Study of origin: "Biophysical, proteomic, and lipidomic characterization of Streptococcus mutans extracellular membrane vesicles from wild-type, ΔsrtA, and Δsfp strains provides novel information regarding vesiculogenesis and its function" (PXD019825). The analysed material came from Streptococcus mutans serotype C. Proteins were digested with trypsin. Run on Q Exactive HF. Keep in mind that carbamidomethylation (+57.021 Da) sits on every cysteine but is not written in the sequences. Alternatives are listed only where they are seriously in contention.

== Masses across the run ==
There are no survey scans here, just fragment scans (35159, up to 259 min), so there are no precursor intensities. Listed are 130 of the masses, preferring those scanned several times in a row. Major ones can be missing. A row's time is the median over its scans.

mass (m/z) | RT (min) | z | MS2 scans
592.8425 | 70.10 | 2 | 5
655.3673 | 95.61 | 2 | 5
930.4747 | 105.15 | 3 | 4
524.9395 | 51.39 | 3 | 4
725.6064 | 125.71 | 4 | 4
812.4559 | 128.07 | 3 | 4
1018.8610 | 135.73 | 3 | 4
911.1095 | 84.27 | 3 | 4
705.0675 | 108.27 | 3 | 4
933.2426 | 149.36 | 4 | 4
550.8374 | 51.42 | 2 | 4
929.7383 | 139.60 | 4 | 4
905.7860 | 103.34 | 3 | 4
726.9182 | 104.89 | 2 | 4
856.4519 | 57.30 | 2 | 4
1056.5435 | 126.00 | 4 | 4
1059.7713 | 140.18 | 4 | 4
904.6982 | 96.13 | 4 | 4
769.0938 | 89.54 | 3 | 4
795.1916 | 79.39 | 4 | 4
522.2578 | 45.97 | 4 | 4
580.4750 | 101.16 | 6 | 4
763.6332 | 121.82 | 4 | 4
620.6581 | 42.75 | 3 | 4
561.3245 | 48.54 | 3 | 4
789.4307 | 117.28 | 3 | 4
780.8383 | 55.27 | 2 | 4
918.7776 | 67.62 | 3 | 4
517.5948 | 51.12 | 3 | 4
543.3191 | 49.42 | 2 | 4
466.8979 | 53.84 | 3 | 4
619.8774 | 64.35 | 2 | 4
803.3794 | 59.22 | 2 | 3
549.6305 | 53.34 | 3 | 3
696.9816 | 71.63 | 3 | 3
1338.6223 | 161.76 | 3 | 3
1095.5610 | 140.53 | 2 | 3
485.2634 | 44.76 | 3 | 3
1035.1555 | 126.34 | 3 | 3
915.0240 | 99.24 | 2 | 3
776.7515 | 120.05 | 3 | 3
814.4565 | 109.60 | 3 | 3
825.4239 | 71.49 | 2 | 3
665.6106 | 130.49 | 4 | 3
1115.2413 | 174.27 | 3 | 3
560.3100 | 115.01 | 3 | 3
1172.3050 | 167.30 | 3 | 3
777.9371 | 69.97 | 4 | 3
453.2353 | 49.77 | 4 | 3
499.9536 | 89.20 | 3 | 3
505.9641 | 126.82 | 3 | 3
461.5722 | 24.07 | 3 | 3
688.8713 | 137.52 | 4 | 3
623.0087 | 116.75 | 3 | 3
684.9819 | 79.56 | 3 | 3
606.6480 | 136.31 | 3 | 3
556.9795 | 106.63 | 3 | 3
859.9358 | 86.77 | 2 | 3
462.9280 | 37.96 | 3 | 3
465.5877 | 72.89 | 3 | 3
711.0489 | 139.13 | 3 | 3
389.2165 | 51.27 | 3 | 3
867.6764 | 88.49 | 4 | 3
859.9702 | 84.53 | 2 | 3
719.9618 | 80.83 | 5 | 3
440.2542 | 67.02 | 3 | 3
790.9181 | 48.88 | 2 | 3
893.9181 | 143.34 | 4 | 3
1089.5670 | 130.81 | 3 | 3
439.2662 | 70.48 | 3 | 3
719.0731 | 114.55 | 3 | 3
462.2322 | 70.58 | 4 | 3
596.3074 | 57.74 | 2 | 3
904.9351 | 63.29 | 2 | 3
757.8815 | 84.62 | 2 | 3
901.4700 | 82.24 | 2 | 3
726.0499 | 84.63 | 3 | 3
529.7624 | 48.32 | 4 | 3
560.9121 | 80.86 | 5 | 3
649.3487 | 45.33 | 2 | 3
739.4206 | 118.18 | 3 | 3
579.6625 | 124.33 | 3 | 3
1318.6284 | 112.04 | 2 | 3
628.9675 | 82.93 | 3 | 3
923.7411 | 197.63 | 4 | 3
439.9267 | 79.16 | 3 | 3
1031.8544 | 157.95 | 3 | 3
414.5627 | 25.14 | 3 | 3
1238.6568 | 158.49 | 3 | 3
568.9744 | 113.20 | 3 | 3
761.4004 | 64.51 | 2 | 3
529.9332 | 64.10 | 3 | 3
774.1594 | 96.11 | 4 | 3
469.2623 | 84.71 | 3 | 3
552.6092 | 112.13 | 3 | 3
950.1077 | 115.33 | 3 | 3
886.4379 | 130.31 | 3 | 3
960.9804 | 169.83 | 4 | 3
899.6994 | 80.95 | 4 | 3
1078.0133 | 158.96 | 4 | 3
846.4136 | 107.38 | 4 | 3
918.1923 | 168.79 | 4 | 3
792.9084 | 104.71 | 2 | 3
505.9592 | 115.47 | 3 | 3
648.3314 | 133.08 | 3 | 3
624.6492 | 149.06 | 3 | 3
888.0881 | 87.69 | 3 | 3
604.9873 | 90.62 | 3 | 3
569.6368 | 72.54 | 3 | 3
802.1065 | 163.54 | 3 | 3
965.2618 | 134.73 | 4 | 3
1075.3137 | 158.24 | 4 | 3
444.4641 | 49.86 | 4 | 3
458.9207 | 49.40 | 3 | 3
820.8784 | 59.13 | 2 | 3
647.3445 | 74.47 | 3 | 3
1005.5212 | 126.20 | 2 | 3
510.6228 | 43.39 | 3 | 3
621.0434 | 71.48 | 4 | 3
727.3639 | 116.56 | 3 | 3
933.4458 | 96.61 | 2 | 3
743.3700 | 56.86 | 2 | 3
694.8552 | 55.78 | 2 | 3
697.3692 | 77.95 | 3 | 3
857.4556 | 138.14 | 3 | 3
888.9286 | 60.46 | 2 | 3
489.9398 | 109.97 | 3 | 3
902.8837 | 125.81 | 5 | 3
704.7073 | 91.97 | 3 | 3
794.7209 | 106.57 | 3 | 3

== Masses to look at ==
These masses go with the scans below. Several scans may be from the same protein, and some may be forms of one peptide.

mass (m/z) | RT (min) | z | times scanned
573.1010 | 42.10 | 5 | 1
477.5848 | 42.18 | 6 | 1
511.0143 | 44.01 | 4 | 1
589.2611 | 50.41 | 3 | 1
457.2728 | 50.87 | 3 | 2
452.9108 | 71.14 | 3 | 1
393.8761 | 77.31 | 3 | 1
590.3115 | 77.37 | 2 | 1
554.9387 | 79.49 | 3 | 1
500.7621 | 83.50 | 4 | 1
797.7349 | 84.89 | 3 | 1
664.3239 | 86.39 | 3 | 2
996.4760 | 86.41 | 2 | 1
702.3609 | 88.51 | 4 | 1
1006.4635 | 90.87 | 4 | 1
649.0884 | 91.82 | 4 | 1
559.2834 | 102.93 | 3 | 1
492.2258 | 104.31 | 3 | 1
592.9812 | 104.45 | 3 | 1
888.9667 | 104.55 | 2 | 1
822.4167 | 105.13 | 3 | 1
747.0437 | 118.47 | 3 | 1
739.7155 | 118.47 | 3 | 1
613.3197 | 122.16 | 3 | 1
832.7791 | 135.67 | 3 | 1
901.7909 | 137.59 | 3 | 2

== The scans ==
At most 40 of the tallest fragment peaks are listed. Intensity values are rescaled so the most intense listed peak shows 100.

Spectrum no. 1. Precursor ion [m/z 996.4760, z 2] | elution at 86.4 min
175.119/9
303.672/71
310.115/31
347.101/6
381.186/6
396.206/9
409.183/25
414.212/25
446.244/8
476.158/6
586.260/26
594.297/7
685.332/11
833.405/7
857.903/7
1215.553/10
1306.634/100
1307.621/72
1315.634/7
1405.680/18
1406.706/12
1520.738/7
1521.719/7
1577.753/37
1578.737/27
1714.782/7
What it could be:
1. YIHGDVPNVYSWWAQR picked at isotope +1 - 45%
2. YIHGDVPN(deam)VYSWWAQR - 40%
Protein: Exodeoxyribonuclease (smnA, Q9AIV4)
Interpreted peaks (top candidate): 175.119 is y1, 833.405 is y6, 1306.634 is y10, 1405.680 is y11, 1520.738 is y12, 1577.753 is y13, 1714.782 is y14, 857.903 is y14++, 414.212 is b3, 586.260 is b5, 685.332 is b6, 396.206 is b3-H2O, 310.115 is internal HGD, 409.183 is internal HGDV

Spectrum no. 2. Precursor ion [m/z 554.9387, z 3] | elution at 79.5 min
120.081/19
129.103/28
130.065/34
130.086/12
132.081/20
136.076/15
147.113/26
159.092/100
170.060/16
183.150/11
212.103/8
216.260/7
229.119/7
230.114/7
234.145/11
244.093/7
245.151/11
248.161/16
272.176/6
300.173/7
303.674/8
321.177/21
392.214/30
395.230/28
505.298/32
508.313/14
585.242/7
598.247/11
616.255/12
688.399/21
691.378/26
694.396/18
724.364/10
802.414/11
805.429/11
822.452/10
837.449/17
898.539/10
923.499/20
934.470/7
What it could be:
1. NPSTSELDQWLASSK - 99%
Protein: N-acetylglucosamine-6-phosphate deacetylase (nagA, A0AAX1K083)
Interpreted peaks: 147.113 is y1, 234.145 is y2, 321.177 is y3, 392.214 is y4, 505.298 is y5, 691.378 is y6, 934.470 is y8, 212.103 is b2, 616.255 is b6, 129.103 is y1-H2O, 130.086 is y1-NH3, 802.414 is y7-NH3, 598.247 is b6-H2O, 229.119 is internal LD, 244.093 is internal DQ, 272.176 is internal WL-CO, 300.173 is internal WL, 159.092 is Imm-W
Apparently also in the isolation window: WTQWIFTK [z=2] - 248.161 is y2, 395.230 is y3, 508.313 is y4, 694.396 is y5, 822.452 is y6, 923.499 is y7

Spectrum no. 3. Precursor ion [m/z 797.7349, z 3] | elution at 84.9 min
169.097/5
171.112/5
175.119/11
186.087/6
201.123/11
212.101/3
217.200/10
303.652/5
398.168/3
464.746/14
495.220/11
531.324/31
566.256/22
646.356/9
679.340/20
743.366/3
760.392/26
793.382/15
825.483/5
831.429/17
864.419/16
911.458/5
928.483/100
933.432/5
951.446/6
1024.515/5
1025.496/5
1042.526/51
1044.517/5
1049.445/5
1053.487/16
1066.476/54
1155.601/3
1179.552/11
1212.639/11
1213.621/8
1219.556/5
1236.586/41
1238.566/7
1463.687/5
What it could be:
1. DIEHAINASDIGINPANDGSVIR - 99%
Protein: Ribosome-recycling factor (frr, Q8DSY2)
Interpreted peaks: 175.119 is y1, 531.324 is y5, 646.356 is y6, 760.392 is y7, 831.429 is y8, 928.483 is y9, 464.746 is y9++, 1042.526 is y10, 1155.601 is y11, 1212.639 is y12, 495.220 is b4, 566.256 is b5, 679.340 is b6, 793.382 is b7, 864.419 is b8, 951.446 is b9, 1066.476 is b10, 1179.552 is b11, 1236.586 is b12, 743.366 is y7-NH3, 911.458 is y9-NH3, 1024.515 is y10-H2O, 1025.496 is y10-NH3, 933.432 is b9-H2O, 1049.445 is b10-NH3, 1219.556 is b12-NH3, 201.123 is a2, 169.097 is internal PA, 171.112 is internal IG, 186.087 is internal NA, 212.101 is internal NP, 398.168 is internal PAND

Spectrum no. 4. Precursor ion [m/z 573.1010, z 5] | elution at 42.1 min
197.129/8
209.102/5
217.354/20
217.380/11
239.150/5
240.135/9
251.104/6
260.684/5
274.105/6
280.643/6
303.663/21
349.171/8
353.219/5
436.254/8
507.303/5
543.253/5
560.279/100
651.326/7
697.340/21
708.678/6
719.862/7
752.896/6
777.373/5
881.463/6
What it could be:
1. QKPVLATGDYNVAHKEIDLAHPSSNR picked at isotope +1 - 60%
Protein: Exodeoxyribonuclease (smnA, Q9AIV4), if the peptide is right
Interpreted peaks: 560.279 is y5, 280.643 is y5++, 697.340 is y6, 349.171 is y6++, 881.463 is y8, 543.253 is y5-NH3, 239.150 is b2-H2O, 240.135 is b2-NH3, 436.254 is b4-NH3, 197.129 is internal PV, 209.102 is internal AH, 274.105 is internal TGD

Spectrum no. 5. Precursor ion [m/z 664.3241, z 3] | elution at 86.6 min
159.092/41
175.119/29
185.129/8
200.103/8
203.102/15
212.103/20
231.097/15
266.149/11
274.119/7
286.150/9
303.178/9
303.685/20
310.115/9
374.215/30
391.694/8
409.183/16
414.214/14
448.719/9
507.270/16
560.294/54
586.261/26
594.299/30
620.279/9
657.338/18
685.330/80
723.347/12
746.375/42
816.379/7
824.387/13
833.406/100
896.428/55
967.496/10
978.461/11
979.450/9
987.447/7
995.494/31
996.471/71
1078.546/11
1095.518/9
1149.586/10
What it could be:
1. YIHGDVPNVYSWWAQR - 99%
Protein: Exodeoxyribonuclease (smnA, Q9AIV4)
Interpreted peaks: 175.119 is y1, 303.178 is y2, 374.215 is y3, 560.294 is y4, 746.375 is y5, 833.406 is y6, 996.471 is y7, 414.214 is b3, 586.261 is b5, 685.330 is b6, 391.694 is b7++, 896.428 is b8, 448.719 is b8++, 995.494 is b9, 286.150 is y2-NH3, 816.379 is y6-NH3, 979.450 is y7-NH3, 978.461 is b9-NH3, 657.338 is a6, 967.496 is a9, 200.103 is internal AQ, 212.103 is internal PN, 274.119 is internal SW, 310.115 is internal HGD, 409.183 is internal HGDV, 159.092 is Imm-W

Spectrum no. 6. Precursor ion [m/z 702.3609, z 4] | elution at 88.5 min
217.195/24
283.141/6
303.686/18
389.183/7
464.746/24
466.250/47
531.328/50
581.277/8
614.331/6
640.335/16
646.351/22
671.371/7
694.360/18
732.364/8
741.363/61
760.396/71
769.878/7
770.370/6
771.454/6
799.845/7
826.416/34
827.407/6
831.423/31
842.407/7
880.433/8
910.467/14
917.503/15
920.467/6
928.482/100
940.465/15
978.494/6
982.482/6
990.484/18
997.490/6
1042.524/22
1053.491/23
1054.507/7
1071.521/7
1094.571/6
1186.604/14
Relative to scan 3, the neutral mass is about 415.23 Da heavier. The peaks in common include that scan's y5, y6, y7, y8, y9, y9++ and y10. Shifted by that mass: scan 3's b4 to 910.467 (b8 here), b6 to 1094.571 (b10 here).
What it could be:
1. SSLKDIEHAINASDIGINPANDGSVIR - 90%
Protein: Ribosome-recycling factor (frr, Q8DSY2)
Interpreted peaks: 531.328 is y5, 646.351 is y6, 760.396 is y7, 831.423 is y8, 928.482 is y9, 464.746 is y9++, 1042.524 is y10, 910.467 is b8, 1094.571 is b10, 640.335 is b12++, 741.363 is b14++, 826.416 is b16++, 732.364 is b14-H2O++, 283.141 is internal NPA

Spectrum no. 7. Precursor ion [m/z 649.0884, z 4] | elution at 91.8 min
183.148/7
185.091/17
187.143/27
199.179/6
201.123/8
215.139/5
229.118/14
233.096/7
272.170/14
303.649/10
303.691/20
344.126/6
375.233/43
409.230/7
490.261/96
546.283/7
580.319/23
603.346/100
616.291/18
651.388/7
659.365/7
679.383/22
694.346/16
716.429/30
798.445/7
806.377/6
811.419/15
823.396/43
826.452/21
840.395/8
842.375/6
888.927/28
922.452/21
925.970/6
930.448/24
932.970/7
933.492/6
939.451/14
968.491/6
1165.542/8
What it could be:
1. KTEQELGGQFRPFEETLLDTVR - 90%
Protein: NAD-dependent epimerase/dehydratase domain-containing protein (SMU_383c, Q8DVT4)
Interpreted peaks: 375.233 is y3, 490.261 is y4, 603.346 is y5, 716.429 is y6, 932.970 is y16++, 616.291 is b5, 888.927 is b15++, 939.451 is b16++, 930.448 is b16-H2O++, 187.143 is internal TL-CO, 201.123 is internal TV, 215.139 is internal TL, 229.118 is internal LD

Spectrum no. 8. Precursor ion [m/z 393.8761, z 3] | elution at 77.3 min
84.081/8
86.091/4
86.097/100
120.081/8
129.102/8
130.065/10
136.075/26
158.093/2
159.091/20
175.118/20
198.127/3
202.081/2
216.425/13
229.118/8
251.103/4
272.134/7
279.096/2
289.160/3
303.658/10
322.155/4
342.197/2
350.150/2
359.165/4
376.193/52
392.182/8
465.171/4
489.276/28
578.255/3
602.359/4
What it could be:
1. IDYWLISNR - 99%
Protein: Exodeoxyribonuclease (smnA, Q9AIV4)
Interpreted peaks: 175.118 is y1, 289.160 is y2, 376.193 is y3, 489.276 is y4, 602.359 is y5, 229.118 is b2, 392.182 is b3, 578.255 is b4, 158.093 is y1-NH3, 272.134 is y2-NH3, 359.165 is y3-NH3, 202.081 is internal SN, 251.103 is internal DY-CO, 279.096 is internal DY, 322.155 is internal YW-CO, 350.150 is internal YW, 86.097 is Imm-L/I, 136.075 is Imm-Y, 159.091 is Imm-W

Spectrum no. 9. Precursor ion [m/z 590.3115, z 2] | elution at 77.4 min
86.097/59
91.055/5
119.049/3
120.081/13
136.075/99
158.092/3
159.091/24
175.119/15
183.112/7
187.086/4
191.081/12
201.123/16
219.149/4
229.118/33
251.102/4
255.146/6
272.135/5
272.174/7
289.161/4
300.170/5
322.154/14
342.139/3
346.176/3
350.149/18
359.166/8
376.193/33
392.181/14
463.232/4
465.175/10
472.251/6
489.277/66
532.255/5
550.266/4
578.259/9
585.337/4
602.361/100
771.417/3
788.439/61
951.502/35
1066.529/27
Same neutral mass as scan 8, in a different charge state and at about the same time. Recurring here: that scan's b2, b3, b4, y1, y2, y3, y4 and y5.
What it could be:
1. IDYWLISNR - 99%
Protein: Exodeoxyribonuclease (smnA, Q9AIV4)
Interpreted peaks: 175.119 is y1, 289.161 is y2, 376.193 is y3, 489.277 is y4, 602.361 is y5, 788.439 is y6, 951.502 is y7, 1066.529 is y8, 229.118 is b2, 392.181 is b3, 578.259 is b4, 158.092 is y1-NH3, 272.135 is y2-NH3, 359.166 is y3-NH3, 472.251 is y4-NH3, 585.337 is y5-NH3, 771.417 is y6-NH3, 201.123 is a2, 550.266 is a4, 272.174 is internal WL-CO, 300.170 is internal WL, 322.154 is internal YW-CO, 350.149 is internal YW, 463.232 is internal YWL, 465.175 is internal DYW, 86.097 is Imm-L/I, 136.075 is Imm-Y, 159.091 is Imm-W

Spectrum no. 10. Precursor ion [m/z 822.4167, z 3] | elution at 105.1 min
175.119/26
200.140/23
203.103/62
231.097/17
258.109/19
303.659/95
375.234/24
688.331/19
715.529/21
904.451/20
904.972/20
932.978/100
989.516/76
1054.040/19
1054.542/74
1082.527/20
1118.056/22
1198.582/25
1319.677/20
What it could be:
1. TEQELGGQFRPFEETLLDTVR - 90%
Protein: NAD-dependent epimerase/dehydratase domain-containing protein (SMU_383c, Q8DVT4)
Interpreted peaks: 175.119 is y1, 375.234 is y3, 1319.677 is y11, 932.978 is y16++, 989.516 is y17++, 1054.040 is y18++, 1118.056 is y19++, 231.097 is b2, 203.103 is a2, 258.109 is internal EQ

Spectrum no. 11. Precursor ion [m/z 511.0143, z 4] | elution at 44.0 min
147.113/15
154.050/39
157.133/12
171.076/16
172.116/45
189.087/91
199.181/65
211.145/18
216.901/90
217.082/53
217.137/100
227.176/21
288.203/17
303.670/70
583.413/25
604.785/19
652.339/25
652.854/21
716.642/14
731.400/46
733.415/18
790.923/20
What it could be:
1. SEMIDSGTRQDHTPILLK - 90%
Protein: Exodeoxyribonuclease (smnA, Q9AIV4)
Interpreted peaks: 147.113 is y1, 583.413 is y5, 733.415 is y13++, 790.923 is y14++, 217.082 is b2, 189.087 is a2

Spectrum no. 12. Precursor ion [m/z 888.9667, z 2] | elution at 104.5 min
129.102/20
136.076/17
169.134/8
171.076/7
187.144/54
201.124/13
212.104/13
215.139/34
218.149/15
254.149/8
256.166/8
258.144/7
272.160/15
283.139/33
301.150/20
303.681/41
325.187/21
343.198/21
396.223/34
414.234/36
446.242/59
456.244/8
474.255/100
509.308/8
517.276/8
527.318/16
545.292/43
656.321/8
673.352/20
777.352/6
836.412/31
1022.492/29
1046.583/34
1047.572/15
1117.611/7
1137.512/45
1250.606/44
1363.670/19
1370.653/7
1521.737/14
What it could be:
1. AAISAILDWYQAPTEK - 90%
Protein: Alpha/beta hydrolase (IGS65_004360, A0AAX1K5T6)
Interpreted peaks: 474.255 is y4, 545.292 is y5, 673.352 is y6, 836.412 is y7, 1022.492 is y8, 1137.512 is y9, 1250.606 is y10, 256.166 is b3, 343.198 is b4, 414.234 is b5, 527.318 is b6, 129.102 is y1-H2O, 258.144 is y2-H2O, 456.244 is y4-H2O, 656.321 is y6-NH3, 325.187 is b4-H2O, 396.223 is b5-H2O, 509.308 is b6-H2O, 201.124 is internal IS, 254.149 is internal AIS-H2O, 272.160 is internal AIS, 136.076 is Imm-Y

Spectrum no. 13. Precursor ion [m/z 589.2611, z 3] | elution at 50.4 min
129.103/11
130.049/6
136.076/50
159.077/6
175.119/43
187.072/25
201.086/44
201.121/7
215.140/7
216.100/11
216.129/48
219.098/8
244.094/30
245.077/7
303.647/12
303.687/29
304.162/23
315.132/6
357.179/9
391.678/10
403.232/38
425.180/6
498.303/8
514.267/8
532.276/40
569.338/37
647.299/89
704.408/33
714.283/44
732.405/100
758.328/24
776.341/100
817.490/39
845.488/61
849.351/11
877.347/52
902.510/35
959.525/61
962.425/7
What it could be:
1. FNEHADYLEDEVER - 99%
Protein: Alpha/beta hydrolase (IGS65_004360, A0AAX1K5T6)
Interpreted peaks: 175.119 is y1, 304.162 is y2, 403.232 is y3, 532.276 is y4, 647.299 is y5, 776.341 is y6, 714.283 is b6, 877.347 is b7, 514.267 is y4-H2O, 758.328 is y6-H2O, 849.351 is a7, 159.077 is internal AD-CO, 187.072 is internal AD, 244.094 is internal NE, 245.077 is internal ED, 136.076 is Imm-Y

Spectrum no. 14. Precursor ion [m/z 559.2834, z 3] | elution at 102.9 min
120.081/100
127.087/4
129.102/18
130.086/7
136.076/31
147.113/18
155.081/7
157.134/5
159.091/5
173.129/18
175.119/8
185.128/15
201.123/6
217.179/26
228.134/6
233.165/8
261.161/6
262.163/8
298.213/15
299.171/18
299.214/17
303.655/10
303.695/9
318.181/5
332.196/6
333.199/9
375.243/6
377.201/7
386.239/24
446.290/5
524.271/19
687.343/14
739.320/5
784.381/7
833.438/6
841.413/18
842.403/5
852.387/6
What it could be:
1. IQGLFFEGPYFTEK - 99%
Protein: N-acetylglucosamine-6-phosphate deacetylase (nagA, A0AAX1K083)
Interpreted peaks: 147.113 is y1, 377.201 is y3, 524.271 is y4, 687.343 is y5, 784.381 is y6, 841.413 is y7, 299.171 is b3, 129.102 is y1-H2O, 130.086 is y1-NH3, 127.087 is internal GP-CO, 155.081 is internal GP, 233.165 is internal LF-CO, 261.161 is internal LF, 318.181 is internal GLF, 120.081 is Imm-F, 136.076 is Imm-Y

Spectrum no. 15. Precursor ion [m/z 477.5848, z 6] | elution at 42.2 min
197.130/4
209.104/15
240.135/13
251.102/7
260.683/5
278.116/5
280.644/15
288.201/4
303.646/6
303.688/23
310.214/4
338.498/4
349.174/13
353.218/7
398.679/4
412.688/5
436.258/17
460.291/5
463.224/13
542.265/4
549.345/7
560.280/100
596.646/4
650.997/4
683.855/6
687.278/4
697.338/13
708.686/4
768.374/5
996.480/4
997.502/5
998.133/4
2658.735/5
What it could be:
1. QKPVLATGDYNVAHKEIDLAHPSSNR - 90%
Protein: Exodeoxyribonuclease (smnA, Q9AIV4)
Interpreted peaks: 463.224 is y4, 560.280 is y5, 280.644 is y5++, 697.338 is y6, 349.174 is y6++, 768.374 is y7, 996.480 is y9, 683.855 is y12++, 596.646 is y16+++, 650.997 is y17+++, 542.265 is y5-H2O, 240.135 is b2-NH3, 436.258 is b4-NH3, 549.345 is b5-NH3, 197.130 is internal PV, 209.104 is internal AH, 278.116 is internal YN, 310.214 is internal PVL

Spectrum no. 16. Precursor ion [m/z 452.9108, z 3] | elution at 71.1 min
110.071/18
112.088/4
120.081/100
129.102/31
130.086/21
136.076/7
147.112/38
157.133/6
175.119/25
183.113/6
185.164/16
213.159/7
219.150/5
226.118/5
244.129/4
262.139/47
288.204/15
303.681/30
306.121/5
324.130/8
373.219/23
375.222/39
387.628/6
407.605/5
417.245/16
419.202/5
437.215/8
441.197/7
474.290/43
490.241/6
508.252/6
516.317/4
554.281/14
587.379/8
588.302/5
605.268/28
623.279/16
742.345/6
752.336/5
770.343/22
What it could be:
1. EGHLADFIVLDK - 99%
Protein: N-acetylglucosamine-6-phosphate deacetylase (nagA, A0AAX1K083)
Interpreted peaks: 147.112 is y1, 262.139 is y2, 375.222 is y3, 474.290 is y4, 587.379 is y5, 324.130 is b3, 437.215 is b4, 508.252 is b5, 623.279 is b6, 770.343 is b7, 129.102 is y1-H2O, 130.086 is y1-NH3, 244.129 is y2-H2O, 306.121 is b3-H2O, 419.202 is b4-H2O, 490.241 is b5-H2O, 605.268 is b6-H2O, 752.336 is b7-H2O, 742.345 is a7, 185.164 is internal IV-CO, 213.159 is internal IV, 110.071 is Imm-H, 120.081 is Imm-F

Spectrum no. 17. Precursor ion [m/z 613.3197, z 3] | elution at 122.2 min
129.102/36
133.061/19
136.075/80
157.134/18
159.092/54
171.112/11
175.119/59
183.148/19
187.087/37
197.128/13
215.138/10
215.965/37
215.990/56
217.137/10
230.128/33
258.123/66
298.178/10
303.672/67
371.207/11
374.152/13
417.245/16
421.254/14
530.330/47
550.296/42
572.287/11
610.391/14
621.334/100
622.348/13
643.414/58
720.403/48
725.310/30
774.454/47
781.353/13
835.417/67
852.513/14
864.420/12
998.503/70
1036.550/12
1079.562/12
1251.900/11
What it could be:
1. AWIASTPIYDVAEVFR - 99%
Protein: Alpha/beta hydrolase (IGS65_004360, A0AAX1K5T6)
Interpreted peaks: 175.119 is y1, 421.254 is y3, 550.296 is y4, 621.334 is y5, 720.403 is y6, 258.123 is b2, 371.207 is b3, 230.128 is a2, 171.112 is internal VA, 136.075 is Imm-Y, 159.092 is Imm-W

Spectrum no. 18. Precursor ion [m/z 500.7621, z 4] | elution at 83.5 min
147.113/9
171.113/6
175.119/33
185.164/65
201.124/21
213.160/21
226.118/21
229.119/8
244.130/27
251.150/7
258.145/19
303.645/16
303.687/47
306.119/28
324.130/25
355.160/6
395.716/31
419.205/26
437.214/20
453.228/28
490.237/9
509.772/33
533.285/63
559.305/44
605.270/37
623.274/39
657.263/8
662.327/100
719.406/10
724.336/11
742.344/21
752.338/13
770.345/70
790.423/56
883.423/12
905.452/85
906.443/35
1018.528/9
Against scan 16, the neutral mass is about 643.31 Da heavier. Shared peaks include that scan's b3, b4, b6 and b7. Shifted by that mass: that scan's y1 to 790.423 (y6 here), y2 to 905.452 (y7 here), y3 to 1018.528 (y8 here).
What it could be:
1. EGHLADFIVLDKEMNLR - 99%
Protein: N-acetylglucosamine-6-phosphate deacetylase (nagA, A0AAX1K083)
Interpreted peaks: 175.119 is y1, 533.285 is y4, 662.327 is y5, 790.423 is y6, 395.716 is y6++, 905.452 is y7, 453.228 is y7++, 1018.528 is y8, 509.772 is y8++, 559.305 is y9++, 324.130 is b3, 437.214 is b4, 623.274 is b6, 770.345 is b7, 883.423 is b8, 306.119 is b3-H2O, 419.205 is b4-H2O, 490.237 is b5-H2O, 605.270 is b6-H2O, 752.338 is b7-H2O, 185.164 is internal IV-CO, 201.124 is internal LD-CO, 213.160 is internal IV, 229.119 is internal LD, 244.130 is internal DK, 251.150 is internal HL, 258.145 is internal KE

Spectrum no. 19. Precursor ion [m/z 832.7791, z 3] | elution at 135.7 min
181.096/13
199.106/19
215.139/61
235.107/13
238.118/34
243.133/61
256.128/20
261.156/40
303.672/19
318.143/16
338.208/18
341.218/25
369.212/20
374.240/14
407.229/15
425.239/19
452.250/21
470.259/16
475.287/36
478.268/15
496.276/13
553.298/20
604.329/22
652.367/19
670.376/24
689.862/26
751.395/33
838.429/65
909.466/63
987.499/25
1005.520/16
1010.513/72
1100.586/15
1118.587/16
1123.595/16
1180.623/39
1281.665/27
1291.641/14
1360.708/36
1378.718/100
What it could be:
1. ELLSAGVTSFLPTGLTASFETLNK - 99%
Protein: N-acetylglucosamine-6-phosphate deacetylase (nagA, A0AAX1K083)
Interpreted peaks: 261.156 is y2, 374.240 is y3, 475.287 is y4, 604.329 is y5, 751.395 is y6, 838.429 is y7, 909.466 is y8, 1010.513 is y9, 1123.595 is y10, 1180.623 is y11, 1281.665 is y12, 1378.718 is y13, 689.862 is y13++, 243.133 is b2, 670.376 is b7, 1005.520 is b10, 1360.708 is y13-H2O, 338.208 is b3-H2O, 425.239 is b4-H2O, 496.276 is b5-H2O, 553.298 is b6-H2O, 652.367 is b7-H2O, 1100.586 is b11-H2O, 215.139 is a2, 181.096 is internal PT-H2O, 199.106 is internal PT, 235.107 is internal SF, 238.118 is internal PTG-H2O, 256.128 is internal PTG, 369.212 is internal LPTG, 470.259 is internal PTGLT

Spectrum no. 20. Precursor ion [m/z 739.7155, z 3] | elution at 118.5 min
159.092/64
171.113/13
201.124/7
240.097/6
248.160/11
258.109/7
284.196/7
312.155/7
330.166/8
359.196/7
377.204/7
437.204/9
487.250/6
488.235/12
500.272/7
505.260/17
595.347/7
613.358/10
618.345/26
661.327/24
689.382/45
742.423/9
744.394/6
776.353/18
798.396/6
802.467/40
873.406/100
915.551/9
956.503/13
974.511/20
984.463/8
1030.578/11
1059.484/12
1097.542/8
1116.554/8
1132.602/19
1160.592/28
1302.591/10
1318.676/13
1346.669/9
What it could be:
1. AVLDTLMEQDADILAIQETK - 99%
Protein: Exodeoxyribonuclease (smnA, Q9AIV4)
Interpreted peaks: 248.160 is y2, 377.204 is y3, 505.260 is y4, 618.345 is y5, 689.382 is y6, 802.467 is y7, 915.551 is y8, 1030.578 is y9, 171.113 is b2, 284.196 is b3, 500.272 is b5, 613.358 is b6, 744.394 is b7, 1302.591 is b12, 359.196 is y3-H2O, 487.250 is y4-H2O, 488.235 is y4-NH3, 595.347 is b6-H2O, 984.463 is b9-NH3, 312.155 is internal LDT-H2O, 330.166 is internal LDT

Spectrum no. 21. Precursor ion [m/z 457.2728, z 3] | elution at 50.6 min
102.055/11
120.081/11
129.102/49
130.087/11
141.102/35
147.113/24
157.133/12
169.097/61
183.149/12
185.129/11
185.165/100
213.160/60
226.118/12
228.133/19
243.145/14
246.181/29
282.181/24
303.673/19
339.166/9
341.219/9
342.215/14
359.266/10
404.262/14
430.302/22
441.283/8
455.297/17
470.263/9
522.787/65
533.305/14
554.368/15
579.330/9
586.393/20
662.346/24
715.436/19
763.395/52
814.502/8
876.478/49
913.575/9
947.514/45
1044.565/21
What it could be:
1. LVIPALTEETRK - 99%
Protein: Ribosome-recycling factor (frr, Q8DSY2)
Interpreted peaks: 147.113 is y1, 404.262 is y3, 533.305 is y4, 662.346 is y5, 763.395 is y6, 876.478 is y7, 947.514 is y8, 1044.565 is y9, 522.787 is y9++, 579.330 is y10++, 213.160 is b2, 129.102 is y1-H2O, 130.087 is y1-NH3, 185.165 is a2, 141.102 is internal PA-CO, 157.133 is internal AL-CO, 169.097 is internal PA, 185.129 is internal AL, 282.181 is internal IPA, 102.055 is Imm-E
Apparently also in the isolation window: INKVVVEGVAIVK [z=3] - 228.133 is b2, 246.181 is y2, 359.266 is y3, 430.302 is y4, 455.297 is b4, 554.368 is b5, 586.393 is y6, 715.436 is y7, 814.502 is y8, 913.575 is y9

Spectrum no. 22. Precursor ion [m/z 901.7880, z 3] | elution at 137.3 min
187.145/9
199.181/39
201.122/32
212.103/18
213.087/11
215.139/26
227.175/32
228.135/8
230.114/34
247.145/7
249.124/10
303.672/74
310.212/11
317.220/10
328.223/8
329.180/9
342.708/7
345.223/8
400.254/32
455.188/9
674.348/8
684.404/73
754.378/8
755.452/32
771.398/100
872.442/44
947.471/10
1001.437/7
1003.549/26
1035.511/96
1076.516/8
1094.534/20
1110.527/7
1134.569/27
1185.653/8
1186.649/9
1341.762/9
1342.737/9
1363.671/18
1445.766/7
What it could be:
1. IITLEFDDFFVTQVYTPNAGDGLK - 90%
Protein: Exodeoxyribonuclease (smnA, Q9AIV4)
Interpreted peaks: 317.220 is y3, 674.348 is y7, 771.398 is y8, 872.442 is y9, 1035.511 is y10, 1134.569 is y11, 1363.671 is y13, 227.175 is b2, 328.223 is b3, 947.471 is b8, 1094.534 is b9, 754.378 is y8-NH3, 310.212 is b3-H2O, 1076.516 is b9-H2O, 199.181 is a2, 187.145 is internal IT-CO, 201.122 is internal VT, 212.103 is internal PN, 215.139 is internal IT, 228.135 is internal QV, 230.114 is internal TQ, 247.145 is internal FV, 329.180 is internal VTQ, 455.188 is internal PNAGD

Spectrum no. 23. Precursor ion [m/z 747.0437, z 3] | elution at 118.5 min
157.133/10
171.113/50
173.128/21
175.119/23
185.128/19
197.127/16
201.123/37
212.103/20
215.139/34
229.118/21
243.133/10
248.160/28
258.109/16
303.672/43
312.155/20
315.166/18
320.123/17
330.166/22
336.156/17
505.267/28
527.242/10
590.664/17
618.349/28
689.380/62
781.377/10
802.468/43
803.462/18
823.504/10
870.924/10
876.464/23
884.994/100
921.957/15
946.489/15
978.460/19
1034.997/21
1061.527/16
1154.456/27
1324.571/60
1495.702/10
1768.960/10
What it could be:
1. AVLDTLMEQDADILAIQETK plus a sodium ion in place of a proton (+21.982 Da), site not determined - 40%
Protein: Exodeoxyribonuclease (smnA, Q9AIV4), if the peptide is right
Interpreted peaks: 248.160 is y2, 505.267 is y4, 618.349 is y5, 689.380 is y6, 802.468 is y7, 1495.702 is y13, 978.460 is y17++, 1034.997 is y18++, 171.113 is b2, 1324.571 is b12, 312.155 is internal LDT-H2O, 330.166 is internal LDT

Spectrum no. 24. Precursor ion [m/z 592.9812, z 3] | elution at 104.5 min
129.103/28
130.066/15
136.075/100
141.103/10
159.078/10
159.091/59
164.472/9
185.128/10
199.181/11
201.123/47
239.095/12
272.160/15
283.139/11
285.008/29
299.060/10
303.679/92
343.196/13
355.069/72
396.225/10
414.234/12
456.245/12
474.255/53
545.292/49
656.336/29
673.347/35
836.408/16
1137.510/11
Same neutral mass as scan 12, in a different charge state and at about the same time. Recurring here: that scan's b4, b5, y4, y5, y6, y7 and y9.
What it could be:
1. AAISAILDWYQAPTEK - 90%
Protein: Alpha/beta hydrolase (IGS65_004360, A0AAX1K5T6)
Interpreted peaks: 474.255 is y4, 545.292 is y5, 673.347 is y6, 836.408 is y7, 1137.510 is y9, 343.196 is b4, 414.234 is b5, 129.103 is y1-H2O, 130.066 is y2-NH3++, 456.245 is y4-H2O, 396.225 is b5-H2O, 185.128 is internal AI, 201.123 is internal IS, 272.160 is internal AIS, 136.075 is Imm-Y, 159.091 is Imm-W

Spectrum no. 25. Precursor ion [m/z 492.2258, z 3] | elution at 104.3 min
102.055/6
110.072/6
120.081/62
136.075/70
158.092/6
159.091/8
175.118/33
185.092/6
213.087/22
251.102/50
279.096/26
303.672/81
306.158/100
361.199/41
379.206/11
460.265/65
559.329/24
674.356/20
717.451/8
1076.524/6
What it could be:
1. DYFPDYDVVWR - 99%
Protein: Exodeoxyribonuclease (smnA, Q9AIV4)
Interpreted peaks: 175.118 is y1, 361.199 is y2, 460.265 is y3, 559.329 is y4, 674.356 is y5, 279.096 is b2, 158.092 is y1-NH3, 251.102 is a2, 185.092 is internal PD-CO, 213.087 is internal PD, 120.081 is Imm-F, 136.075 is Imm-Y, 159.091 is Imm-W

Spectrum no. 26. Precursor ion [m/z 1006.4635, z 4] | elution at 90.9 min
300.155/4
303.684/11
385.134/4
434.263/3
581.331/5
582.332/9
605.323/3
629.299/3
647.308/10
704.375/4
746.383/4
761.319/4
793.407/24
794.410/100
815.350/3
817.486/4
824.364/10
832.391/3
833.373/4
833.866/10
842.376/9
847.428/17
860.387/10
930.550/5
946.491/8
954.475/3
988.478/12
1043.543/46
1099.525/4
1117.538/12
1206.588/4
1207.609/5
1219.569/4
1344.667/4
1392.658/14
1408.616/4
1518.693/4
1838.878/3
What it could be:
1. RPDHVVLITDCMSAGGQ(deam)PDGDYMLGEYPVTVENGTAR picked at isotope +1 - 70%
2. RPDHVVLITDCMSAGGQPDGDYMLGEYPVTVENGTAR picked at isotope +2 - 15%
Protein: N-acetylglucosamine-6-phosphate deacetylase (nagA, A0AAX1K083)
Interpreted peaks (top candidate): 647.308 is y6, 746.383 is y7, 847.428 is y8, 946.491 is y9, 1043.543 is y10, 1206.588 is y11, 1392.658 is y13, 605.323 is b5, 704.375 is b6, 930.550 is b8, 1838.878 is b17, 1408.616 is b26++, 629.299 is y6-H2O, 300.155 is internal LGE, 385.134 is internal PDGD

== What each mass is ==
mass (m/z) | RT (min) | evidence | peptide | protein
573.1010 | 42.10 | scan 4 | QKPVLATGDYNVAHKEIDLAHPSSNR picked at isotope +1 (uncertain) | smnA, if the peptide is right
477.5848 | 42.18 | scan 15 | QKPVLATGDYNVAHKEIDLAHPSSNR | smnA
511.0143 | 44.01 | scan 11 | SEMIDSGTRQDHTPILLK | smnA
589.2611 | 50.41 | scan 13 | FNEHADYLEDEVER | Alpha/beta hydrolase (A0AAX1K5T6)
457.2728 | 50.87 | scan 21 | LVIPALTEETRK | frr
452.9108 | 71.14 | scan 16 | EGHLADFIVLDK | nagA
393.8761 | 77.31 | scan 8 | IDYWLISNR | smnA
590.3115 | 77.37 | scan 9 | IDYWLISNR | smnA
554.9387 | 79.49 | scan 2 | NPSTSELDQWLASSK | nagA
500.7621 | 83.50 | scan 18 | EGHLADFIVLDKEMNLR | nagA
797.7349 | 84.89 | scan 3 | DIEHAINASDIGINPANDGSVIR | frr
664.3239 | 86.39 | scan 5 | YIHGDVPNVYSWWAQR | smnA
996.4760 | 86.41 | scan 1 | YIHGDVPNVYSWWAQR picked at isotope +1 (uncertain) | smnA
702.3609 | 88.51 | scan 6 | SSLKDIEHAINASDIGINPANDGSVIR | frr
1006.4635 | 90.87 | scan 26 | RPDHVVLITDCMSAGGQ(deam)PDGDYMLGEYPVTVENGTAR picked at isotope +1 (uncertain) | nagA
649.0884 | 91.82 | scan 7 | KTEQELGGQFRPFEETLLDTVR | NAD-dependent epimerase/dehydratase domain-containing protein (Q8DVT4)
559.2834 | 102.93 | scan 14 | IQGLFFEGPYFTEK | nagA
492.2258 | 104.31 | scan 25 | DYFPDYDVVWR | smnA
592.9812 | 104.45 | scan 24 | AAISAILDWYQAPTEK | Alpha/beta hydrolase (A0AAX1K5T6)
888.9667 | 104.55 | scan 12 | AAISAILDWYQAPTEK | Alpha/beta hydrolase (A0AAX1K5T6)
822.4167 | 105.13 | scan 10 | TEQELGGQFRPFEETLLDTVR | NAD-dependent epimerase/dehydratase domain-containing protein (Q8DVT4)
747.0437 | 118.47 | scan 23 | AVLDTLMEQDADILAIQETK with a sodium ion in place of a proton (+21.982 Da) (unlocalised) (only a guess) | smnA, if the peptide is right
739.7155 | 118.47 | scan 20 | AVLDTLMEQDADILAIQETK | smnA
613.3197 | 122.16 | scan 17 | AWIASTPIYDVAEVFR | Alpha/beta hydrolase (A0AAX1K5T6)
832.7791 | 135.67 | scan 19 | ELLSAGVTSFLPTGLTASFETLNK | nagA
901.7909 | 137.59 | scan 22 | IITLEFDDFFVTQVYTPNAGDGLK | smnA

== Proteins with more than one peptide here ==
- Scans 1, 5, 8, 9, 11, 15, 20, 22 and 25: 7 peptides of Exodeoxyribonuclease (smnA, Q9AIV4). These scans cover residues 27-46, 62-72, 114-137, 159-184, 211-226, 239-247 and 255-272 of its 275 residues. Scans 4 and 23 may belong here too.
- Scans 2, 14, 16, 18, 19 and 26: 6 peptides of N-acetylglucosamine-6-phosphate deacetylase (nagA, A0AAX1K083). These scans cover residues 90-113, 130-143, 155-169, 272-308 and 363-379 of its 392 residues.
- Scans 3, 6 and 21: 3 peptides of Ribosome-recycling factor (frr, Q8DSY2). These scans cover residues 73-111 of its 185 residues.
- Scans 7 and 10: 2 peptides of NAD-dependent epimerase/dehydratase domain-containing protein (SMU_383c, Q8DVT4). These scans cover residues 318-339 of its 348 residues.
- Scans 12, 13, 17 and 24: 3 peptides of Alpha/beta hydrolase (IGS65_004360, A0AAX1K5T6). These scans cover residues 62-75, 211-226 and 251-266 of its 402 residues.